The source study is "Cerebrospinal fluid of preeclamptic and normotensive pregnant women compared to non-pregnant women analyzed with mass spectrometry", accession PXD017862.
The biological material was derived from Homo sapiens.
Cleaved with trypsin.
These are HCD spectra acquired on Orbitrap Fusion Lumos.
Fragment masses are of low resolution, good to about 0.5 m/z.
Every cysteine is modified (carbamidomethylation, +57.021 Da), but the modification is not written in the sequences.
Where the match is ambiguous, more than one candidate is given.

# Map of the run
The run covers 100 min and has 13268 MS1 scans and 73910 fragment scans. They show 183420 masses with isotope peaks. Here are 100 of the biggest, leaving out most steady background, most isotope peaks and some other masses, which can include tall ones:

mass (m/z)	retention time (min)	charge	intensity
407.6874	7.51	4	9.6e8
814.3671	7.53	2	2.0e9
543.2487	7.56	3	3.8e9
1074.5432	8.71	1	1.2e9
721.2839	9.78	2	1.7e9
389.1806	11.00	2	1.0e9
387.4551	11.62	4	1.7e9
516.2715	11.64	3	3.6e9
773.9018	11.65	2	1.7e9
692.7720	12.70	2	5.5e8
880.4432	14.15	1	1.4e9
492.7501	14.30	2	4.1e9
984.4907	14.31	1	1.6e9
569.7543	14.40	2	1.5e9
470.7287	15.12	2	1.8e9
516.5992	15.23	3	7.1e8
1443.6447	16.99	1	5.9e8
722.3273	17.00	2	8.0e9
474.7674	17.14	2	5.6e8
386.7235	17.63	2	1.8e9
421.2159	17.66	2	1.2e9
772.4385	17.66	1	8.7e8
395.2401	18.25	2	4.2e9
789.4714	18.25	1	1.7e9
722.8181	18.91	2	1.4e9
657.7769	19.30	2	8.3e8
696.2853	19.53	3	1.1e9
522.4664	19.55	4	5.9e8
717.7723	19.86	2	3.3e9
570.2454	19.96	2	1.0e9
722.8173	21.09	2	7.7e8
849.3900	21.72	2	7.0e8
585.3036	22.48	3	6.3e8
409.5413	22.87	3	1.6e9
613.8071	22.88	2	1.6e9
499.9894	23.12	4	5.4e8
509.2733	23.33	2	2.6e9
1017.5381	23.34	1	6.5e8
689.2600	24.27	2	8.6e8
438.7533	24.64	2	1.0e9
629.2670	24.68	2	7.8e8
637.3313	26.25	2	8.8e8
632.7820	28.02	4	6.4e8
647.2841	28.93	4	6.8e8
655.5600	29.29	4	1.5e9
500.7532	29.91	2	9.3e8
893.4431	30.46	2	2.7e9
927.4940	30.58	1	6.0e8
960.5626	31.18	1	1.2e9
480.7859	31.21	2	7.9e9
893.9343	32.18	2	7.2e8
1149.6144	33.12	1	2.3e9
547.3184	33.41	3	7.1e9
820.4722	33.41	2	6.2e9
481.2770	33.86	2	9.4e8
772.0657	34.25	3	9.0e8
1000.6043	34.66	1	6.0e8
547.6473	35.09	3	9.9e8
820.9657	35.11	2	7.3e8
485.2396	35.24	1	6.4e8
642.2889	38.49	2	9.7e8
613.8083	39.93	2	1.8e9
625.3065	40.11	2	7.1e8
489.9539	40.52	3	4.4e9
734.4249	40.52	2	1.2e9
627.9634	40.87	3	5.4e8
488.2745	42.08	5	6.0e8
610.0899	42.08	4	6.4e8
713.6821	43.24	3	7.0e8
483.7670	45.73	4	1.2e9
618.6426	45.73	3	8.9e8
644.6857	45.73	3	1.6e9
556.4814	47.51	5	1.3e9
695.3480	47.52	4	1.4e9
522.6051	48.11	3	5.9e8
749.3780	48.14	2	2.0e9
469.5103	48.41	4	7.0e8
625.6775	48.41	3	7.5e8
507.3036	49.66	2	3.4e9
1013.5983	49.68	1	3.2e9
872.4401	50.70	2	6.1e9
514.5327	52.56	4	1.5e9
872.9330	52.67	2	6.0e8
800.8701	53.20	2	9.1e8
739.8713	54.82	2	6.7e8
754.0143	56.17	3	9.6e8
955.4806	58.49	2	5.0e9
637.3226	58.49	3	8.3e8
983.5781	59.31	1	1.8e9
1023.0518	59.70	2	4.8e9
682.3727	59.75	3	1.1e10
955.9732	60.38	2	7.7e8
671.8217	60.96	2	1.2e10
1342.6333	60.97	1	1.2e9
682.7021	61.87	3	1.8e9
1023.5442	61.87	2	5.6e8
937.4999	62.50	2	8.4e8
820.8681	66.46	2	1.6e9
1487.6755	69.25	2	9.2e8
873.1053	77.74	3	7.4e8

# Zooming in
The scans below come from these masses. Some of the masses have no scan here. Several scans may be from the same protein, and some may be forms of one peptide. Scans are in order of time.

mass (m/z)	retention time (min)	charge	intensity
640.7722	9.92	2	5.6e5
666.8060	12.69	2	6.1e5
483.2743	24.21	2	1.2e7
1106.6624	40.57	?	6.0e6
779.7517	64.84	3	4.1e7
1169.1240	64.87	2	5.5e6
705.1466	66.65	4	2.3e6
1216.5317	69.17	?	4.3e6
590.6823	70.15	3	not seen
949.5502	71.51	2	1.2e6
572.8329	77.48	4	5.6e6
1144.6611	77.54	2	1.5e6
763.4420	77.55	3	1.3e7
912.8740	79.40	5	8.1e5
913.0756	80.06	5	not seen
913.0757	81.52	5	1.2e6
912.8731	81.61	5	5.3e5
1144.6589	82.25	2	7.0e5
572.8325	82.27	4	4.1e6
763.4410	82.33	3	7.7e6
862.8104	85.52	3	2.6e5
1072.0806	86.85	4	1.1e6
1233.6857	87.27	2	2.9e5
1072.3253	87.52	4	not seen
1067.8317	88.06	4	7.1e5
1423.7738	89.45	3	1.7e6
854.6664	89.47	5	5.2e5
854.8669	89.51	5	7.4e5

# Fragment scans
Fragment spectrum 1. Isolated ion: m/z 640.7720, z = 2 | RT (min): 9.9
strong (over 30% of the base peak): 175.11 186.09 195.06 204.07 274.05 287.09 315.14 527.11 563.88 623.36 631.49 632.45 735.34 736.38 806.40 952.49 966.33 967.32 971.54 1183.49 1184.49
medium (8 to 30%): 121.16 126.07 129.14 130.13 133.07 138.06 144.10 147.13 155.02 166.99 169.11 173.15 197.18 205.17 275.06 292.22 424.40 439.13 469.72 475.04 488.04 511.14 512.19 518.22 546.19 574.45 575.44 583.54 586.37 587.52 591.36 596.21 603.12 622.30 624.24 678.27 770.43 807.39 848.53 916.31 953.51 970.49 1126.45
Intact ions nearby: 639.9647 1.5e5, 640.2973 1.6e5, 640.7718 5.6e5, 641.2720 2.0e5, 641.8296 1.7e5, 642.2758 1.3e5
Ions assigned: 735.34 [y7], 1183.49 [y11], 966.33 [y9], 806.40 [y8], 631.49 [precursor-H2O++], 175.11 [y1], 1184.49 [y11 isotope], 315.14 [b3], 967.32 [y9 isotope], 736.38 [y7 isotope], 563.88 [y10++], 287.09 [a3], 807.39 [y8 isotope], 591.36 [y5], 1126.45 [y10], 155.02 [b2], 678.27 [y6], 546.19 [b5], 518.22 [a5], 603.12 [b6]
Match: PGCCAGSSSLER
How sure: 0.99

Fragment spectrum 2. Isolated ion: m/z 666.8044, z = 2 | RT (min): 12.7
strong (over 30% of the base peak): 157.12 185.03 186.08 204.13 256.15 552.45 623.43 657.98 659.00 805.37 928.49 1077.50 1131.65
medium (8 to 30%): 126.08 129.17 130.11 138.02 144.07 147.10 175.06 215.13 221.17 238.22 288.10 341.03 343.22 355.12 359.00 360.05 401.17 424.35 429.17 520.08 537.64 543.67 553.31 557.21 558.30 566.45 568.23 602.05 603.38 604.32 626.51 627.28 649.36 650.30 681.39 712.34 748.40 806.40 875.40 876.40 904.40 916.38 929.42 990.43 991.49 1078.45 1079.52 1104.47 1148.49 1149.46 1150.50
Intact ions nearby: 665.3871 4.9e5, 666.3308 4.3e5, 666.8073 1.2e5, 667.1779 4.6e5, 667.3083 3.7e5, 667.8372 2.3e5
Ions assigned: 657.98 [precursor-H2O++], 185.03 [b2], 1077.50 [y10], 805.37 [y7], 256.15 [b3], 157.12 [a2], 623.43 [y12++], 147.10 [y1], 1078.45 [y10 isotope], 990.43 [y9], 1148.49 [y11], 748.40 [y6], 129.17 [y1-H2O], 343.22 [b4 or y3-NH3], 1149.46 [y11 isotope], 806.40 [y7 isotope], 568.23 [b7-NH3], 916.38 [y8-NH3]
Match: SPASGQGPMCNVK
How sure: 0.99

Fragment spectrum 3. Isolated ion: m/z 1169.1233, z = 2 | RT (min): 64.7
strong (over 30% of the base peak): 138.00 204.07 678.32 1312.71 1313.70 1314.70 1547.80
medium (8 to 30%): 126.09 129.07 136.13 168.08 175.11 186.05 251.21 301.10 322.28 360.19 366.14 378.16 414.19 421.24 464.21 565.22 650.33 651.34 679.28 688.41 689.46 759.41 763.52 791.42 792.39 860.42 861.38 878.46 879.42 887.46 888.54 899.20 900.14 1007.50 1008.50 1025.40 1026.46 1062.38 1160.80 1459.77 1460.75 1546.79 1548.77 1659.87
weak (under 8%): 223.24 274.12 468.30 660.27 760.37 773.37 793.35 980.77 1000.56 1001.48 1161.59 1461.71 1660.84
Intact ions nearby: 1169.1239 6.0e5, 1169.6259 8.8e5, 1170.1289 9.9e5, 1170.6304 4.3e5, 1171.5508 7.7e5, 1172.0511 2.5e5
Ions assigned: 1312.71 [y12], 1313.70 [y12 isotope], 678.32 [b5], 1547.80 [y14 isotope], 1546.79 [y14], 650.33 [a5], 791.42 [b6], 899.20 [y16++], 688.41 [y6], 1007.50 [b8-H2O], 1459.77 [y13], 878.46 [b7], 679.28 [b5 isotope], 792.39 [b6 isotope], 860.42 [b7-H2O], 360.19 [b3-H2O], 887.46 [y8], 1460.75 [y13 isotope], 1008.50 [b8-H2O isotope], 1025.40 [b8], 689.46 [y6 isotope], 759.41 [y7], 136.13 [Y immonium], 861.38 [b7-H2O isotope], 175.11 [y1], 879.42 [b7 isotope], 1062.38 [y18++], 421.24 [y3], 1026.46 [b8 isotope], 378.16 [b3], 1659.87 [y15], 888.54 [y8 isotope], 322.28 [y2], 1660.84 [y15 isotope], 660.27 [b5-H2O], 773.37 [b6-H2O], 1000.56 [y9], 980.77 [y17++]
Match: ITYYHLSFPTNIQAPAVVFR
How sure: 0.99

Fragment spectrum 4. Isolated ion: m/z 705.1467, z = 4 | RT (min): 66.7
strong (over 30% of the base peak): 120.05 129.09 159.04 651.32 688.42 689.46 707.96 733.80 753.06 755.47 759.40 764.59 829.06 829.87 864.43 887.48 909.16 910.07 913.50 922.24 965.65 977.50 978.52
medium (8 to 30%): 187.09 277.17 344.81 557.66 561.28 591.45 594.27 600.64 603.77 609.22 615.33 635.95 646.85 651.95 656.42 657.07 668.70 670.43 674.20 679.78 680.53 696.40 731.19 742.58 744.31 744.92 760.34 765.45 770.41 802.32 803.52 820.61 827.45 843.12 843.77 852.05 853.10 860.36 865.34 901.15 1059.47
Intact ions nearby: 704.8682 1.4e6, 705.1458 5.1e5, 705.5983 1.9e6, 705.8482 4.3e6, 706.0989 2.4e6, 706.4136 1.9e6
Ions assigned: 909.16 [b15++], 688.42 [y6], 120.05 [F immonium], 753.06 [b12++], 759.40 [y7], 689.46 [y6 isotope], 887.48 [y8], 965.65 [b16++], 591.45 [y5], 852.05 [b14++], 344.81 [y6++], 635.95 [b10++], 843.12 [b14-H2O++], 657.07 [y12++]
Match: LPLRITYYHLSFPTNIQAPAVVFR selected as M+1
How sure: 0.90

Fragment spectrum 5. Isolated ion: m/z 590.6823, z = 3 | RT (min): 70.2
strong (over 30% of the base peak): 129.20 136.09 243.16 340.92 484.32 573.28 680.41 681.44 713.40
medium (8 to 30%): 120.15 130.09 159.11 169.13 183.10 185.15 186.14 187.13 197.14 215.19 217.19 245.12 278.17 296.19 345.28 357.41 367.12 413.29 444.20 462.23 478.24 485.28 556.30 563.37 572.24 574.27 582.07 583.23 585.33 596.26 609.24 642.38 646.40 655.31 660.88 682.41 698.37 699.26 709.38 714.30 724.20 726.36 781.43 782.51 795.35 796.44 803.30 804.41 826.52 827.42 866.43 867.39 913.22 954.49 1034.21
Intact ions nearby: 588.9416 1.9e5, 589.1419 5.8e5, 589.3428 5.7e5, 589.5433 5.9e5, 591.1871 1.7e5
Ions assigned: 680.41 [y6], 136.09 [Y immonium], 340.92 [y6++], 681.44 [y6 isotope], 484.32 [y4], 713.40 [b7], 243.16 [y4++], 120.15 [F immonium], 826.52 [b8], 781.43 [y7], 827.42 [b8 isotope], 485.28 [y4 isotope], 245.12 [b2], 642.38 [b6], 714.30 [b7 isotope], 217.19 [a2], 444.20 [a4], 782.51 [y7 isotope]
Match: PFVQGLALYTPVVLPR
How sure: 0.99

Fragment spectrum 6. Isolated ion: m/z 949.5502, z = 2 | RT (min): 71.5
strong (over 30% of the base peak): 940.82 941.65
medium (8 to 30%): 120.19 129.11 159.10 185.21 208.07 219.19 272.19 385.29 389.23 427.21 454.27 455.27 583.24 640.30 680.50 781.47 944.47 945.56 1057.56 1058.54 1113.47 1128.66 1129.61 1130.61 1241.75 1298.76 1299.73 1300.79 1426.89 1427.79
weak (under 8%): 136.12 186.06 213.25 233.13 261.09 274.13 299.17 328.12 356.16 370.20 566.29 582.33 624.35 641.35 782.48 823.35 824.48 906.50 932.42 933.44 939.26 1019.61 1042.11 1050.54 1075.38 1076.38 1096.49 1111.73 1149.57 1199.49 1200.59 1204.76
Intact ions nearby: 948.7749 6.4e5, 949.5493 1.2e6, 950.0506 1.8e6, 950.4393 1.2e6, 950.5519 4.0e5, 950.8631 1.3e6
Ions assigned: 940.82 [precursor-H2O++], 1128.66 [y10], 1298.76 [y12], 944.47 [y8], 1299.73 [y12 isotope], 640.30 [b6-NH3], 1057.56 [y9], 680.50 [y6], 120.19 [F immonium], 1129.61 [y10 isotope], 1058.54 [y9 isotope], 781.47 [y7], 455.27 [b4-NH3], 1426.89 [y13], 945.56 [y8 isotope], 1427.79 [y13 isotope], 583.24 [b5-NH3 or y5], 208.07 [b2-H2O], 454.27 [b4-H2O], 1241.75 [y11], 272.19 [y2], 385.29 [y3], 136.12 [Y immonium], 641.35 [b6-NH3 isotope], 824.48 [b8-NH3], 1200.59 [b11-H2O], 782.48 [y7 isotope], 582.33 [b5-H2O], 1111.73 [y10-NH3], 823.35 [b8-H2O], 566.29 [y5-NH3], 356.16 [b3-NH3]
Match: QPFVQGLALYTPVVLPR
How sure: 0.99

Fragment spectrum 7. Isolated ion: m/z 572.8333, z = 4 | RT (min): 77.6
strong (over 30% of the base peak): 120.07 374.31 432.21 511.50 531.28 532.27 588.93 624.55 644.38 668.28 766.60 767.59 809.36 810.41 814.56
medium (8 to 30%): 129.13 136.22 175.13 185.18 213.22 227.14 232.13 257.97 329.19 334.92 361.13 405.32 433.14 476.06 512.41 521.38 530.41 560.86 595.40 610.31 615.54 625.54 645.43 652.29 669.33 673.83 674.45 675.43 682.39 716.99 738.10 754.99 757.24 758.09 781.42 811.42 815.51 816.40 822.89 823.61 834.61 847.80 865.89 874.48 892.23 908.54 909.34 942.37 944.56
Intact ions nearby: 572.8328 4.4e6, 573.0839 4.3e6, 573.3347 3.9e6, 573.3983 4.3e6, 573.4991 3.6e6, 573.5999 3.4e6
Ions assigned: 531.28 [y5], 624.55 [b12++], 432.21 [y4], 766.60 [b15++], 644.38 [y6], 511.50 [b15+++], 588.93 [b11++], 814.56 [y8], 532.27 [y5 isotope], 521.38 [y10++], 232.13 [y2], 645.43 [y6 isotope], 361.13 [y3], 738.10 [b14++], 615.54 [b12-H2O++], 673.83 [b13++], 822.89 [b16++], 815.51 [y8 isotope], 433.14 [y4 isotope], 175.13 [y1]
Match: LDAHKVLSALQAVQGLLVAQ(deam)GR
How sure: 0.98

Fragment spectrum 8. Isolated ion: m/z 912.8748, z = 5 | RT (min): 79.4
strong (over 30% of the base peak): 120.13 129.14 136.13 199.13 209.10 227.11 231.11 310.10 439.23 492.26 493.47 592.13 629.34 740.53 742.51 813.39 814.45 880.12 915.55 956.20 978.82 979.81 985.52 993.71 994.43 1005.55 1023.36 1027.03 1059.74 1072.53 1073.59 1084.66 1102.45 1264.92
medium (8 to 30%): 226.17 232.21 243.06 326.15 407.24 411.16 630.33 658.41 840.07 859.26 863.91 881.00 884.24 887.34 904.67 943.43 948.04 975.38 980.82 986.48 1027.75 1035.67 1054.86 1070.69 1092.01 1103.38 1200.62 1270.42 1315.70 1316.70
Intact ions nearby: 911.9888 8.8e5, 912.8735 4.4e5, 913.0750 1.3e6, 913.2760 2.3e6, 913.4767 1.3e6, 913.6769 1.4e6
Ions assigned: 1072.53 [y10], 629.34 [y5], 742.51 [y6], 956.20 [y25+++], 813.39 [y7], 1073.59 [y10 isotope], 985.52 [y9], 227.11 [b2], 120.13 [F immonium], 136.13 [Y immonium], 492.26 [y4], 880.12 [y23+++], 209.10 [b2-H2O], 199.13 [a2], 993.71 [y26+++], 814.45 [y7 isotope], 310.10 [b3-H2O], 1200.62 [y11], 658.41 [y12++], 1315.70 [y12], 407.24 [y7++], 884.24 [b8-NH3], 630.33 [y5 isotope], 1316.70 [y12 isotope]
Match: EPTESTQQLNKPEVLEVTLNRPFLFAVYDQSATALHFLGR selected as M+1
How sure: 0.20
Other possibilities: EPTESTQQ(deam)LNKPEVLEVTLNRPFLFAVYDQSATALHFLGR (prob. 0.15); EPTESTQ(deam)QLNKPEVLEVTLNRPFLFAVYDQSATALHFLGR (prob. 0.15); EPTESTQQLN(deam)KPEVLEVTLNRPFLFAVYDQSATALHFLGR (prob. 0.10); something else (prob. 0.40)

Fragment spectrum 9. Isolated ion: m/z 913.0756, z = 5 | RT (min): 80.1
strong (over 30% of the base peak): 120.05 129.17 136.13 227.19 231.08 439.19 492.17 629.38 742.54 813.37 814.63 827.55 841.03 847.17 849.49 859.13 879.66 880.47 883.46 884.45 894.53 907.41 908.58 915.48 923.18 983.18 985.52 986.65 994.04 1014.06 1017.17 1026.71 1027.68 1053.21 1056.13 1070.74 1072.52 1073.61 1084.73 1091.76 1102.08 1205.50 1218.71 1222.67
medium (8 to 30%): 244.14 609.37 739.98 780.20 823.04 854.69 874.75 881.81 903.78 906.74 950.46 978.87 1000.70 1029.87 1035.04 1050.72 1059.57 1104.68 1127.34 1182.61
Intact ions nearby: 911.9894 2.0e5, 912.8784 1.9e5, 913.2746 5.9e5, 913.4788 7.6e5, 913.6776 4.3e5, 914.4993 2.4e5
Ions assigned: 1026.71 [y27+++], 813.37 [y7], 1072.52 [y10], 136.13 [Y immonium], 1102.08 [y29+++], 629.38 [y5], 985.52 [y9], 227.19 [b2], 120.05 [F immonium], 742.54 [y6 or b13++], 1073.61 [y10 isotope], 492.17 [y4], 986.65 [y9 isotope], 1182.61 [y11-H2O or y31+++], 739.98 [y13++]
Match: EPTESTQ(deam)QLNKPEVLEVTLNRPFLFAVYDQSATALHFLGR selected as M+1
How sure: 0.60
Other possibilities: EPTESTQQLNKPEVLEVTLNRPFLFAVYDQ(deam)SATALHFLGR selected as M+1 (prob. 0.25); something else (prob. 0.15)

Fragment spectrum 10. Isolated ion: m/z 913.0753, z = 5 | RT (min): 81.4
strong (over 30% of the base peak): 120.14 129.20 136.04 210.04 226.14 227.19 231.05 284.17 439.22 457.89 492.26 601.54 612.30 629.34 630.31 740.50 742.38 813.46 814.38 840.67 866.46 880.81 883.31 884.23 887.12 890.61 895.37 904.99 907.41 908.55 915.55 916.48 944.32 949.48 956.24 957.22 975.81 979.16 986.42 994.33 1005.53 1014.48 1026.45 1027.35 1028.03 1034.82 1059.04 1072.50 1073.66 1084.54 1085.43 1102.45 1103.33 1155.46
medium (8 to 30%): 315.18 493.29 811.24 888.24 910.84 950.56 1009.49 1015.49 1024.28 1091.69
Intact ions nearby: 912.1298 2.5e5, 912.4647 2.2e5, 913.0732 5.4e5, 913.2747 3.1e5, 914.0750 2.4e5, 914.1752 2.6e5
Ions assigned: 1102.45 [y29+++], 629.34 [y5], 120.14 [F immonium], 813.46 [y7], 742.38 [y6], 136.04 [Y immonium], 1155.46 [y20++], 1072.50 [y10], 1014.48 [b9], 227.19 [b2], 492.26 [y4], 814.38 [y7 isotope], 1073.66 [y10 isotope], 315.18 [y5++]
Match: EPTESTQQLNKPEVLEVTLNRPFLFAVYDQ(deam)SATALHFLGR selected as M+1
How sure: 0.70
Other possibilities: EPTESTQQLN(deam)KPEVLEVTLNRPFLFAVYDQSATALHFLGR selected as M+1 (prob. 0.10); something else (prob. 0.20)

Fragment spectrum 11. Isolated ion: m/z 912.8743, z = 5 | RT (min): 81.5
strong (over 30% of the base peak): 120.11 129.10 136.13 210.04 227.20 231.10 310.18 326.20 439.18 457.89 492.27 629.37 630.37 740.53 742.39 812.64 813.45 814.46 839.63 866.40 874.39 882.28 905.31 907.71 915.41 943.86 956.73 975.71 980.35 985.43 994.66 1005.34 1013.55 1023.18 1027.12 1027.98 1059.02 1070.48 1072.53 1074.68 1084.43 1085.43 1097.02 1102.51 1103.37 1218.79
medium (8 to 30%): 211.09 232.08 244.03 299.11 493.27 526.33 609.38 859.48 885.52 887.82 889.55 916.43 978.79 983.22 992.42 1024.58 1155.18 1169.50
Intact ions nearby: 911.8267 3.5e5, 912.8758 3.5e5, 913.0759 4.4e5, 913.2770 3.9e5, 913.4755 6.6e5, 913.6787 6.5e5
Ions assigned: 1027.12 [y27+++], 629.37 [y5], 1102.51 [y29+++], 740.53 [y13++], 492.27 [y4], 439.18 [b4-H2O], 136.13 [Y immonium], 1072.53 [y10], 985.43 [y9], 813.45 [y7], 120.11 [F immonium], 630.37 [y5 isotope], 457.89 [y8++], 742.39 [y6], 227.20 [b2], 232.08 [y2]
Match: EPTESTQQLNKPEVLEVTLNRPFLFAVYDQ(deam)SATALHFLGR
How sure: 0.25
Other possibilities: EPTESTQQ(deam)LNKPEVLEVTLNRPFLFAVYDQSATALHFLGR (prob. 0.15); EPTESTQ(deam)QLNKPEVLEVTLNRPFLFAVYDQSATALHFLGR (prob. 0.15); EPTESTQQLNKPEVLEVTLN(deam)RPFLFAVYDQSATALHFLGR (prob. 0.10); something else (prob. 0.35)

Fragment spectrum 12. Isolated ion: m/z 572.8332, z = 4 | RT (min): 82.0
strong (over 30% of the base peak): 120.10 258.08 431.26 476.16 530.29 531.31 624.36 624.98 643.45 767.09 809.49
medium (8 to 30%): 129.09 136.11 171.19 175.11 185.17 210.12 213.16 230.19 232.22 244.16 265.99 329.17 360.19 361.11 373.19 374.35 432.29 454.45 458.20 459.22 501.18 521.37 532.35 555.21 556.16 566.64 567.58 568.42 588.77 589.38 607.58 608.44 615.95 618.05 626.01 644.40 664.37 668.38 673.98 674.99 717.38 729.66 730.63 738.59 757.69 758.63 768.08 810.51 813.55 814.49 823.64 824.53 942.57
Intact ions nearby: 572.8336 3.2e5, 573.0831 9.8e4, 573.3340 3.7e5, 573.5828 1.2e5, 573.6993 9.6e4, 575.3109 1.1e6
Same precursor as scan 7, but 4 min later. A modification may sit on another residue here, which would move the fragments between the two sites. The peaks in common include scan 7's b11++, b12++, b13++, b14++, b15++, y1 and y2.
Ions assigned: 530.29 [y5], 431.26 [y4], 767.09 [b15++], 643.45 [y6], 624.36 [b12++], 531.31 [y5 isotope], 673.98 [b13++], 432.29 [y4 isotope], 823.64 [b16++], 644.40 [y6 isotope], 360.19 [y3], 738.59 [b14++], 588.77 [b11++], 813.55 [y8], 232.22 [y2], 175.11 [y1], 942.57 [y9], 664.37 [b6]
Match: LDAHKVLSALQAVQ(deam)GLLVAQGR
How sure: 0.90

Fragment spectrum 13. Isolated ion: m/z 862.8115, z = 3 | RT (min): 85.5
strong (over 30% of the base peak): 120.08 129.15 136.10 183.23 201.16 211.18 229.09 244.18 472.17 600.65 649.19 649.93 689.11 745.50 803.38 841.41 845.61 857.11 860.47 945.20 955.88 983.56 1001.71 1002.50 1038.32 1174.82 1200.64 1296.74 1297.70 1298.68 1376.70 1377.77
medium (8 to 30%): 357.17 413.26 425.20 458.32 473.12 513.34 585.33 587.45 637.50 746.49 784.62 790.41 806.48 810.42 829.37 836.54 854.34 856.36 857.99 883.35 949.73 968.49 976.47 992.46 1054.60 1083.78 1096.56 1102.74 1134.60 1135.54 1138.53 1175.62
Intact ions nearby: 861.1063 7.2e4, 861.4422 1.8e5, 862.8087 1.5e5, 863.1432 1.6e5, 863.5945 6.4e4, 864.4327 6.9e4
Ions assigned: 845.61 [y15++ or y7], 945.20 [y17++], 689.11 [y12++], 1376.70 [y12], 1377.77 [y12 isotope], 201.16 [a2], 229.09 [b2], 472.17 [b4], 1001.71 [y18++], 857.11 [precursor-H2O+++], 745.50 [y13++], 129.15 [y1-H2O], 803.38 [b15++], 357.17 [b3], 585.33 [b5], 836.54 [y15-H2O++], 810.42 [y14++], 968.49 [b9]
Match: DLQDLLAQAELPAILHTELNLQK
How sure: 0.90

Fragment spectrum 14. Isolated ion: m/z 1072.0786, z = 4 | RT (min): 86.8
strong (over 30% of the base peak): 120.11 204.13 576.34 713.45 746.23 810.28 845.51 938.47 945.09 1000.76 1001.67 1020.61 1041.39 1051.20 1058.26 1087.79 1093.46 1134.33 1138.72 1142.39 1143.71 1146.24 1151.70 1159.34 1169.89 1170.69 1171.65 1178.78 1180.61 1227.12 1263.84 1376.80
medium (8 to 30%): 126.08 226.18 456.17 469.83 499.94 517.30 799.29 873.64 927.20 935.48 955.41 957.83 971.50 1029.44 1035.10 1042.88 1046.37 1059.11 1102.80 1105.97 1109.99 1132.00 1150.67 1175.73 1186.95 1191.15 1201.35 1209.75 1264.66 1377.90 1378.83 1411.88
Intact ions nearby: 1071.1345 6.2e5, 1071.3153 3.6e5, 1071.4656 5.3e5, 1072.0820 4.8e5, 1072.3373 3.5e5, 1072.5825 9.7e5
Ions assigned: 945.09 [y17++], 713.45 [b6], 1376.80 [y12], 845.51 [y7], 1159.34 [y31+++], 1058.26 [y19++], 1142.39 [b20++], 1263.84 [b11], 938.47 [b8], 469.83 [b8++], 1150.67 [b10], 1264.66 [b11 isotope], 1377.90 [y12 isotope]
Match: TIHLTM(ox)PQLVLQGSYDLQDLLAQAELPAILHTELNLQK selected as M+1
How sure: 0.75
Other possibilities: TIHLTM(ox)PQLVLQGSYDLQ(deam)DLLAQAELPAILHTELNLQK (prob. 0.05); something else (prob. 0.20)

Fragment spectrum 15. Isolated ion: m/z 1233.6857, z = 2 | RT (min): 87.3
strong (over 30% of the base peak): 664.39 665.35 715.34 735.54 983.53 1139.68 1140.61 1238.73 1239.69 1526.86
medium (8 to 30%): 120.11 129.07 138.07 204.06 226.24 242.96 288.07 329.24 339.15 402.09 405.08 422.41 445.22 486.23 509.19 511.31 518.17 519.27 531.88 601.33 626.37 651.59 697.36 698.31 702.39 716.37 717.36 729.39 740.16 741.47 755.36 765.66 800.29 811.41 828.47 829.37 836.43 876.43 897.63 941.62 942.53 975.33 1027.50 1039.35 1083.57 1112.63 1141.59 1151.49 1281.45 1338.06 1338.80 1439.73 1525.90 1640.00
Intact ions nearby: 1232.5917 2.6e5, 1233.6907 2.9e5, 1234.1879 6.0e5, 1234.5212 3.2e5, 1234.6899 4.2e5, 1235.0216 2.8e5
Ions assigned: 664.39 [y6], 1238.73 [y12], 1140.61 [y22++], 1139.68 [y11], 715.34 [b7], 1239.69 [y12 isotope], 735.54 [y7], 983.53 [y9], 665.35 [y6 isotope], 941.62 [b9], 828.47 [b8], 402.09 [b4], 129.07 [y1-H2O], 1525.90 [y15], 717.36 [y7-H2O], 697.36 [b7-H2O], 120.11 [F immonium], 716.37 [b7 isotope], 1112.63 [b11-NH3], 942.53 [b9 isotope], 836.43 [y8], 811.41 [b8-NH3], 445.22 [a5]
Match: ADSQAQ(deam)LLLSTVVGVFTAPGLHLK
How sure: 0.60
Other possibilities: ADSQ(deam)AQLLLSTVVGVFTAPGLHLK (prob. 0.10); something else (prob. 0.30)

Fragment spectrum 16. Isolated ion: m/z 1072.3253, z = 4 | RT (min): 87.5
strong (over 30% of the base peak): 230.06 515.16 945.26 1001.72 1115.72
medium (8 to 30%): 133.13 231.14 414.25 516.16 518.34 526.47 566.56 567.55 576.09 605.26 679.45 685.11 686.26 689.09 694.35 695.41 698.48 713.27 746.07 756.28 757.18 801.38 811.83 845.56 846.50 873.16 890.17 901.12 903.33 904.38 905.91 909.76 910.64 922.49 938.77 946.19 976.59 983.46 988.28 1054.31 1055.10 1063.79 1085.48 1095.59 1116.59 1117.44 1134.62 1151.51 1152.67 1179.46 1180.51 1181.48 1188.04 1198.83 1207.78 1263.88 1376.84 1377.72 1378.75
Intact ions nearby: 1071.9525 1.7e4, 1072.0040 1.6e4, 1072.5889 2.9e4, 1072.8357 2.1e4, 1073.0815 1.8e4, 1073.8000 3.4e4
Ions assigned: 1115.72 [y20++], 983.46 [y8], 526.47 [b9++], 713.27 [b6], 1198.83 [b21++], 1377.72 [y12], 576.09 [b10++], 1180.51 [y21++], 695.41 [b6-H2O], 746.07 [y13++], 1085.48 [b19++]
Match: TIHLTM(ox)PQLVLQGSYDLQDLLAQAELPAILHTELN(deam)LQK selected as M+1
How sure: 0.75
Other possibilities: TIHLTM(ox)PQLVLQGSYDLQDLLAQ(deam)AELPAILHTELNLQ(deam)K (prob. 0.05); something else (prob. 0.20)

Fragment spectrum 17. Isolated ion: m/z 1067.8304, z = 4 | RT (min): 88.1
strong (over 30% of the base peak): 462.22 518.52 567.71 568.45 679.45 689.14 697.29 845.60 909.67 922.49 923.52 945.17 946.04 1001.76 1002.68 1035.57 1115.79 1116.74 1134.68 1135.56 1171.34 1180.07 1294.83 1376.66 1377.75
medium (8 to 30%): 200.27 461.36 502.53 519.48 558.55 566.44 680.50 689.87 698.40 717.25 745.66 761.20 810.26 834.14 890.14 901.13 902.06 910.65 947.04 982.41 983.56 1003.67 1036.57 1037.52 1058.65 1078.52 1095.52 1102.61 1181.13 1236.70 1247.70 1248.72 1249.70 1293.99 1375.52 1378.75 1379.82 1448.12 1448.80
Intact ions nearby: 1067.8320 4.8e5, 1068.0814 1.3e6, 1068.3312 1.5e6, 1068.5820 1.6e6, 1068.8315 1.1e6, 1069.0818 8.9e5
Relative to scan 13, this peptide measures about 1681.88 Da heavier. Shared peaks include that scan's y12, y13++, y14++, y17++ and y18++.
Ions assigned: 1376.66 [y12], 567.71 [b10++], 518.52 [b9++], 1134.68 [b10], 945.17 [y17++], 909.67 [y16++], 922.49 [b8], 845.60 [y7], 1001.76 [y18++], 1035.57 [b9], 1115.79 [y20++], 679.45 [b6-H2O or b12-H2O++], 697.29 [b6], 1135.56 [b10 isotope], 462.22 [b8++], 1180.07 [y21++], 923.52 [b8 isotope], 1247.70 [b11], 1248.72 [b11 isotope], 1036.57 [b9 isotope], 566.44 [b5], 1375.52 [y24++], 1236.70 [y22++], 745.66 [y13++], 982.41 [y8], 698.40 [b6 isotope], 717.25 [b13++], 1095.52 [y9], 810.26 [y14++], 502.53 [y4], 1293.99 [y23++]
Match: TIHLTMPQLVLQGSYDLQDLLAQAELPAILHTELNLQK
How sure: 0.99

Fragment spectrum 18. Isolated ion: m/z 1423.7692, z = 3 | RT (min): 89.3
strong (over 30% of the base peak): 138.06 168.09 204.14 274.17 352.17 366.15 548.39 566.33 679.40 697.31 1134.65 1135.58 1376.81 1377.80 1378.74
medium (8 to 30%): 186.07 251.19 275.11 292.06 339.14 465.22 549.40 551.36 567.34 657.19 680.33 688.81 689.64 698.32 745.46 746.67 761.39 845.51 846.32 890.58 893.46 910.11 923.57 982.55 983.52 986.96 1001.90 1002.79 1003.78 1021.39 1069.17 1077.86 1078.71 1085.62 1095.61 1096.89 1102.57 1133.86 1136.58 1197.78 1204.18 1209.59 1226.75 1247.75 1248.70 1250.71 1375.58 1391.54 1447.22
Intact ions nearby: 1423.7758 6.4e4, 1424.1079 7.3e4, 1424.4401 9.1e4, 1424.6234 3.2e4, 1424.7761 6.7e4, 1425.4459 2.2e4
Ions assigned: 1376.81 [y12], 679.40 [b6-H2O], 352.17 [b3], 1134.65 [b10], 1377.80 [y12 isotope], 138.06 [y2++], 566.33 [b5], 697.31 [b6], 1135.58 [b10 isotope], 548.39 [y9++ or b5-H2O], 1247.75 [b11], 1248.70 [b11 isotope], 845.51 [y7], 465.22 [b4], 680.33 [b6-H2O isotope], 1095.61 [y9], 1077.86 [b19++], 745.46 [y13++], 698.32 [b6 isotope], 982.55 [y8], 1447.22 [y26++ or b26++], 567.34 [b5 isotope], 688.81 [y12++ or b12++]
Match: TIHLTMPQLVLQGSYDLQDLLAQAELPAILHTELNLQK selected as M+1
How sure: 0.50
Other possibilities: TIHLTMPQ(deam)LVLQGSYDLQDLLAQAELPAILHTELNLQK (prob. 0.15); TIHLTMPQLVLQGSYDLQDLLAQ(deam)AELPAILHTELNLQK (prob. 0.10); TIHLTMPQLVLQGSYDLQ(deam)DLLAQAELPAILHTELNLQK (prob. 0.05); something else (prob. 0.20)

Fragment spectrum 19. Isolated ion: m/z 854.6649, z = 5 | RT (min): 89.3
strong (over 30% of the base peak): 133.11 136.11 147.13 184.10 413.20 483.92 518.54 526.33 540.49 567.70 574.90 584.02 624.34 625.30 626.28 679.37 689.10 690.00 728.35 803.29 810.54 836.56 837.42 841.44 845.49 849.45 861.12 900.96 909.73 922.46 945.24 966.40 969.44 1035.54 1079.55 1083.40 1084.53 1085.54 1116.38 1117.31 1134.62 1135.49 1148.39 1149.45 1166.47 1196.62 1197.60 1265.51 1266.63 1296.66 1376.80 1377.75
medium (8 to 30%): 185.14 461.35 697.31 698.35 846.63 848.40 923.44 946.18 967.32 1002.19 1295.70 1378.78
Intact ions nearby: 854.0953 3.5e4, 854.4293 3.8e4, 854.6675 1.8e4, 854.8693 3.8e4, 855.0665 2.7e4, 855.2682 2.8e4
Against scan 17, the neutral mass is about 1.00 Da heavier. The peaks in common include that scan's b6, b8, b9, b9++, b10 and y18++.
Ions assigned: 624.34 [b11++], 518.54 [b9++], 1377.75 [y12], 1116.38 [y20++], 136.11 [Y immonium], 922.46 [b8], 147.13 [y1], 1035.54 [b9], 1134.62 [b10], 1135.49 [b10 isotope], 697.31 [b6], 923.44 [b8 isotope], 1002.19 [y18++], 1378.78 [y12 isotope]
Match: TIHLTMPQLVLQGSYDLQDLLAQAELPAILHTELNLQ(deam)K
How sure: 0.60
Other possibilities: TIHLTMPQLVLQGSYDLQDLLAQAELPAILHTELN(deam)LQK (prob. 0.10); TIHLTMPQLVLQGSYDLQDLLAQAELPAILHTELNLQK selected as M+1 (prob. 0.10); something else (prob. 0.20)

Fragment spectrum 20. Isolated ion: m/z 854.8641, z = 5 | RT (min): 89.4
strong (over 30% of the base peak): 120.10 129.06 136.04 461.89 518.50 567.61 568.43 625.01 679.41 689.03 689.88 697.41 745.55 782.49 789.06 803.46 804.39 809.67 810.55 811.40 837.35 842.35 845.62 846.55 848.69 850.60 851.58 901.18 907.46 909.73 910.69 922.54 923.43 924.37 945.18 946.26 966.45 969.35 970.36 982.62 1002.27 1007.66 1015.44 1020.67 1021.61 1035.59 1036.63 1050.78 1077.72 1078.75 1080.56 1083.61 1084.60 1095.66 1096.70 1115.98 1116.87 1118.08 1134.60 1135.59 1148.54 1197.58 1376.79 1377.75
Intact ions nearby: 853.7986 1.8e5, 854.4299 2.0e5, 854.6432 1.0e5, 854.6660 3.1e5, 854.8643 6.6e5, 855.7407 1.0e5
Ions assigned: 518.50 [b9++], 845.62 [y7 or y15++], 922.54 [b8], 1077.72 [b19++], 1035.59 [b9], 697.41 [b6], 136.04 [Y immonium], 1376.79 [y12], 461.89 [b8++], 1095.66 [y9], 1377.75 [y12 isotope], 923.43 [b8 isotope], 982.62 [y8]
Match: TIHLTMPQLVLQGSYDLQDLLAQ(deam)AELPAILHTELNLQK selected as M+1
How sure: 0.60
Other possibilities: TIHLTMPQLVLQ(deam)GSYDLQDLLAQAELPAILHTELNLQK selected as M+1 (prob. 0.25)

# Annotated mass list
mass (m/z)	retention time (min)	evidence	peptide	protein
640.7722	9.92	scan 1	PGCCAGSSSLER	SEMA6A
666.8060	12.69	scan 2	SPASGQGPMCNVK	ADAMTS4
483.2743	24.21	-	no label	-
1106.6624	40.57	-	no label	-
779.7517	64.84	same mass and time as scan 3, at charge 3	ITYYHLSFPTNIQAPAVVFR	FBLN1
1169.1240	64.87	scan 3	ITYYHLSFPTNIQAPAVVFR	FBLN1
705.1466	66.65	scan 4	LPLRITYYHLSFPTNIQAPAVVFR selected as M+1	FBLN1
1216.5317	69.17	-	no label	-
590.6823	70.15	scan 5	PFVQGLALYTPVVLPR	AGT
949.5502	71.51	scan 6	QPFVQGLALYTPVVLPR	AGT
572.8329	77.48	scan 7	LDAHKVLSALQAVQGLLVAQ(deam)GR	AGT
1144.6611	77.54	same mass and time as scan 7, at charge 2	LDAHKVLSALQAVQGLLVAQ(deam)GR	AGT
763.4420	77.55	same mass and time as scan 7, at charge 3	LDAHKVLSALQAVQGLLVAQ(deam)GR	AGT
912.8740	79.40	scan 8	EPTESTQQLNKPEVLEVTLNRPFLFAVYDQSATALHFLGR selected as M+1 (only a guess)	AGT, if the peptide is right
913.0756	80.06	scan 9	EPTESTQ(deam)QLNKPEVLEVTLNRPFLFAVYDQSATALHFLGR selected as M+1 (uncertain)	AGT
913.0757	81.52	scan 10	EPTESTQQLNKPEVLEVTLNRPFLFAVYDQ(deam)SATALHFLGR selected as M+1 (uncertain)	AGT, if the peptide is right
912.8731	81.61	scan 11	EPTESTQQLNKPEVLEVTLNRPFLFAVYDQ(deam)SATALHFLGR (only a guess)	AGT, if the peptide is right
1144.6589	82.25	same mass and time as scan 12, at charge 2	LDAHKVLSALQAVQ(deam)GLLVAQGR	AGT
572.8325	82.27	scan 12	LDAHKVLSALQAVQ(deam)GLLVAQGR	AGT
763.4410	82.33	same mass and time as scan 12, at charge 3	LDAHKVLSALQAVQ(deam)GLLVAQGR	AGT
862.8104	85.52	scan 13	DLQDLLAQAELPAILHTELNLQK	AGT
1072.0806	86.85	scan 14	TIHLTM(ox)PQLVLQGSYDLQDLLAQAELPAILHTELNLQK selected as M+1 (uncertain)	AGT, if the peptide is right
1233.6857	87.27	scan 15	ADSQAQ(deam)LLLSTVVGVFTAPGLHLK (uncertain)	AGT, if the peptide is right
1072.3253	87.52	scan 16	TIHLTM(ox)PQLVLQGSYDLQDLLAQAELPAILHTELN(deam)LQK selected as M+1 (uncertain)	AGT, if the peptide is right
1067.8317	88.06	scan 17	TIHLTMPQLVLQGSYDLQDLLAQAELPAILHTELNLQK	AGT
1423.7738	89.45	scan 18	TIHLTMPQLVLQGSYDLQDLLAQAELPAILHTELNLQK selected as M+1 (only a guess)	AGT, if the peptide is right
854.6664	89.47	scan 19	TIHLTMPQLVLQGSYDLQDLLAQAELPAILHTELNLQ(deam)K (uncertain)	AGT, if the peptide is right
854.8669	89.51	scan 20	TIHLTMPQLVLQGSYDLQDLLAQ(deam)AELPAILHTELNLQK selected as M+1 (uncertain)	AGT

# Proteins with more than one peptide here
- Scans 3 and 4: 2 peptides of Isoform C of Fibulin-1 (FBLN1, P23142-4). These scans cover residues 582-605 of its 683 residues.
- Scans 5, 6, 7, 9, 12, 13, 17 and 20: 6 peptides of Angiotensinogen (AGT, P01019). These scans cover residues 166-187, 212-228, 367-404 and 429-468 of its 476 residues. Scans 8, 10, 11, 14, 15, 16, 18 and 19 may belong here too.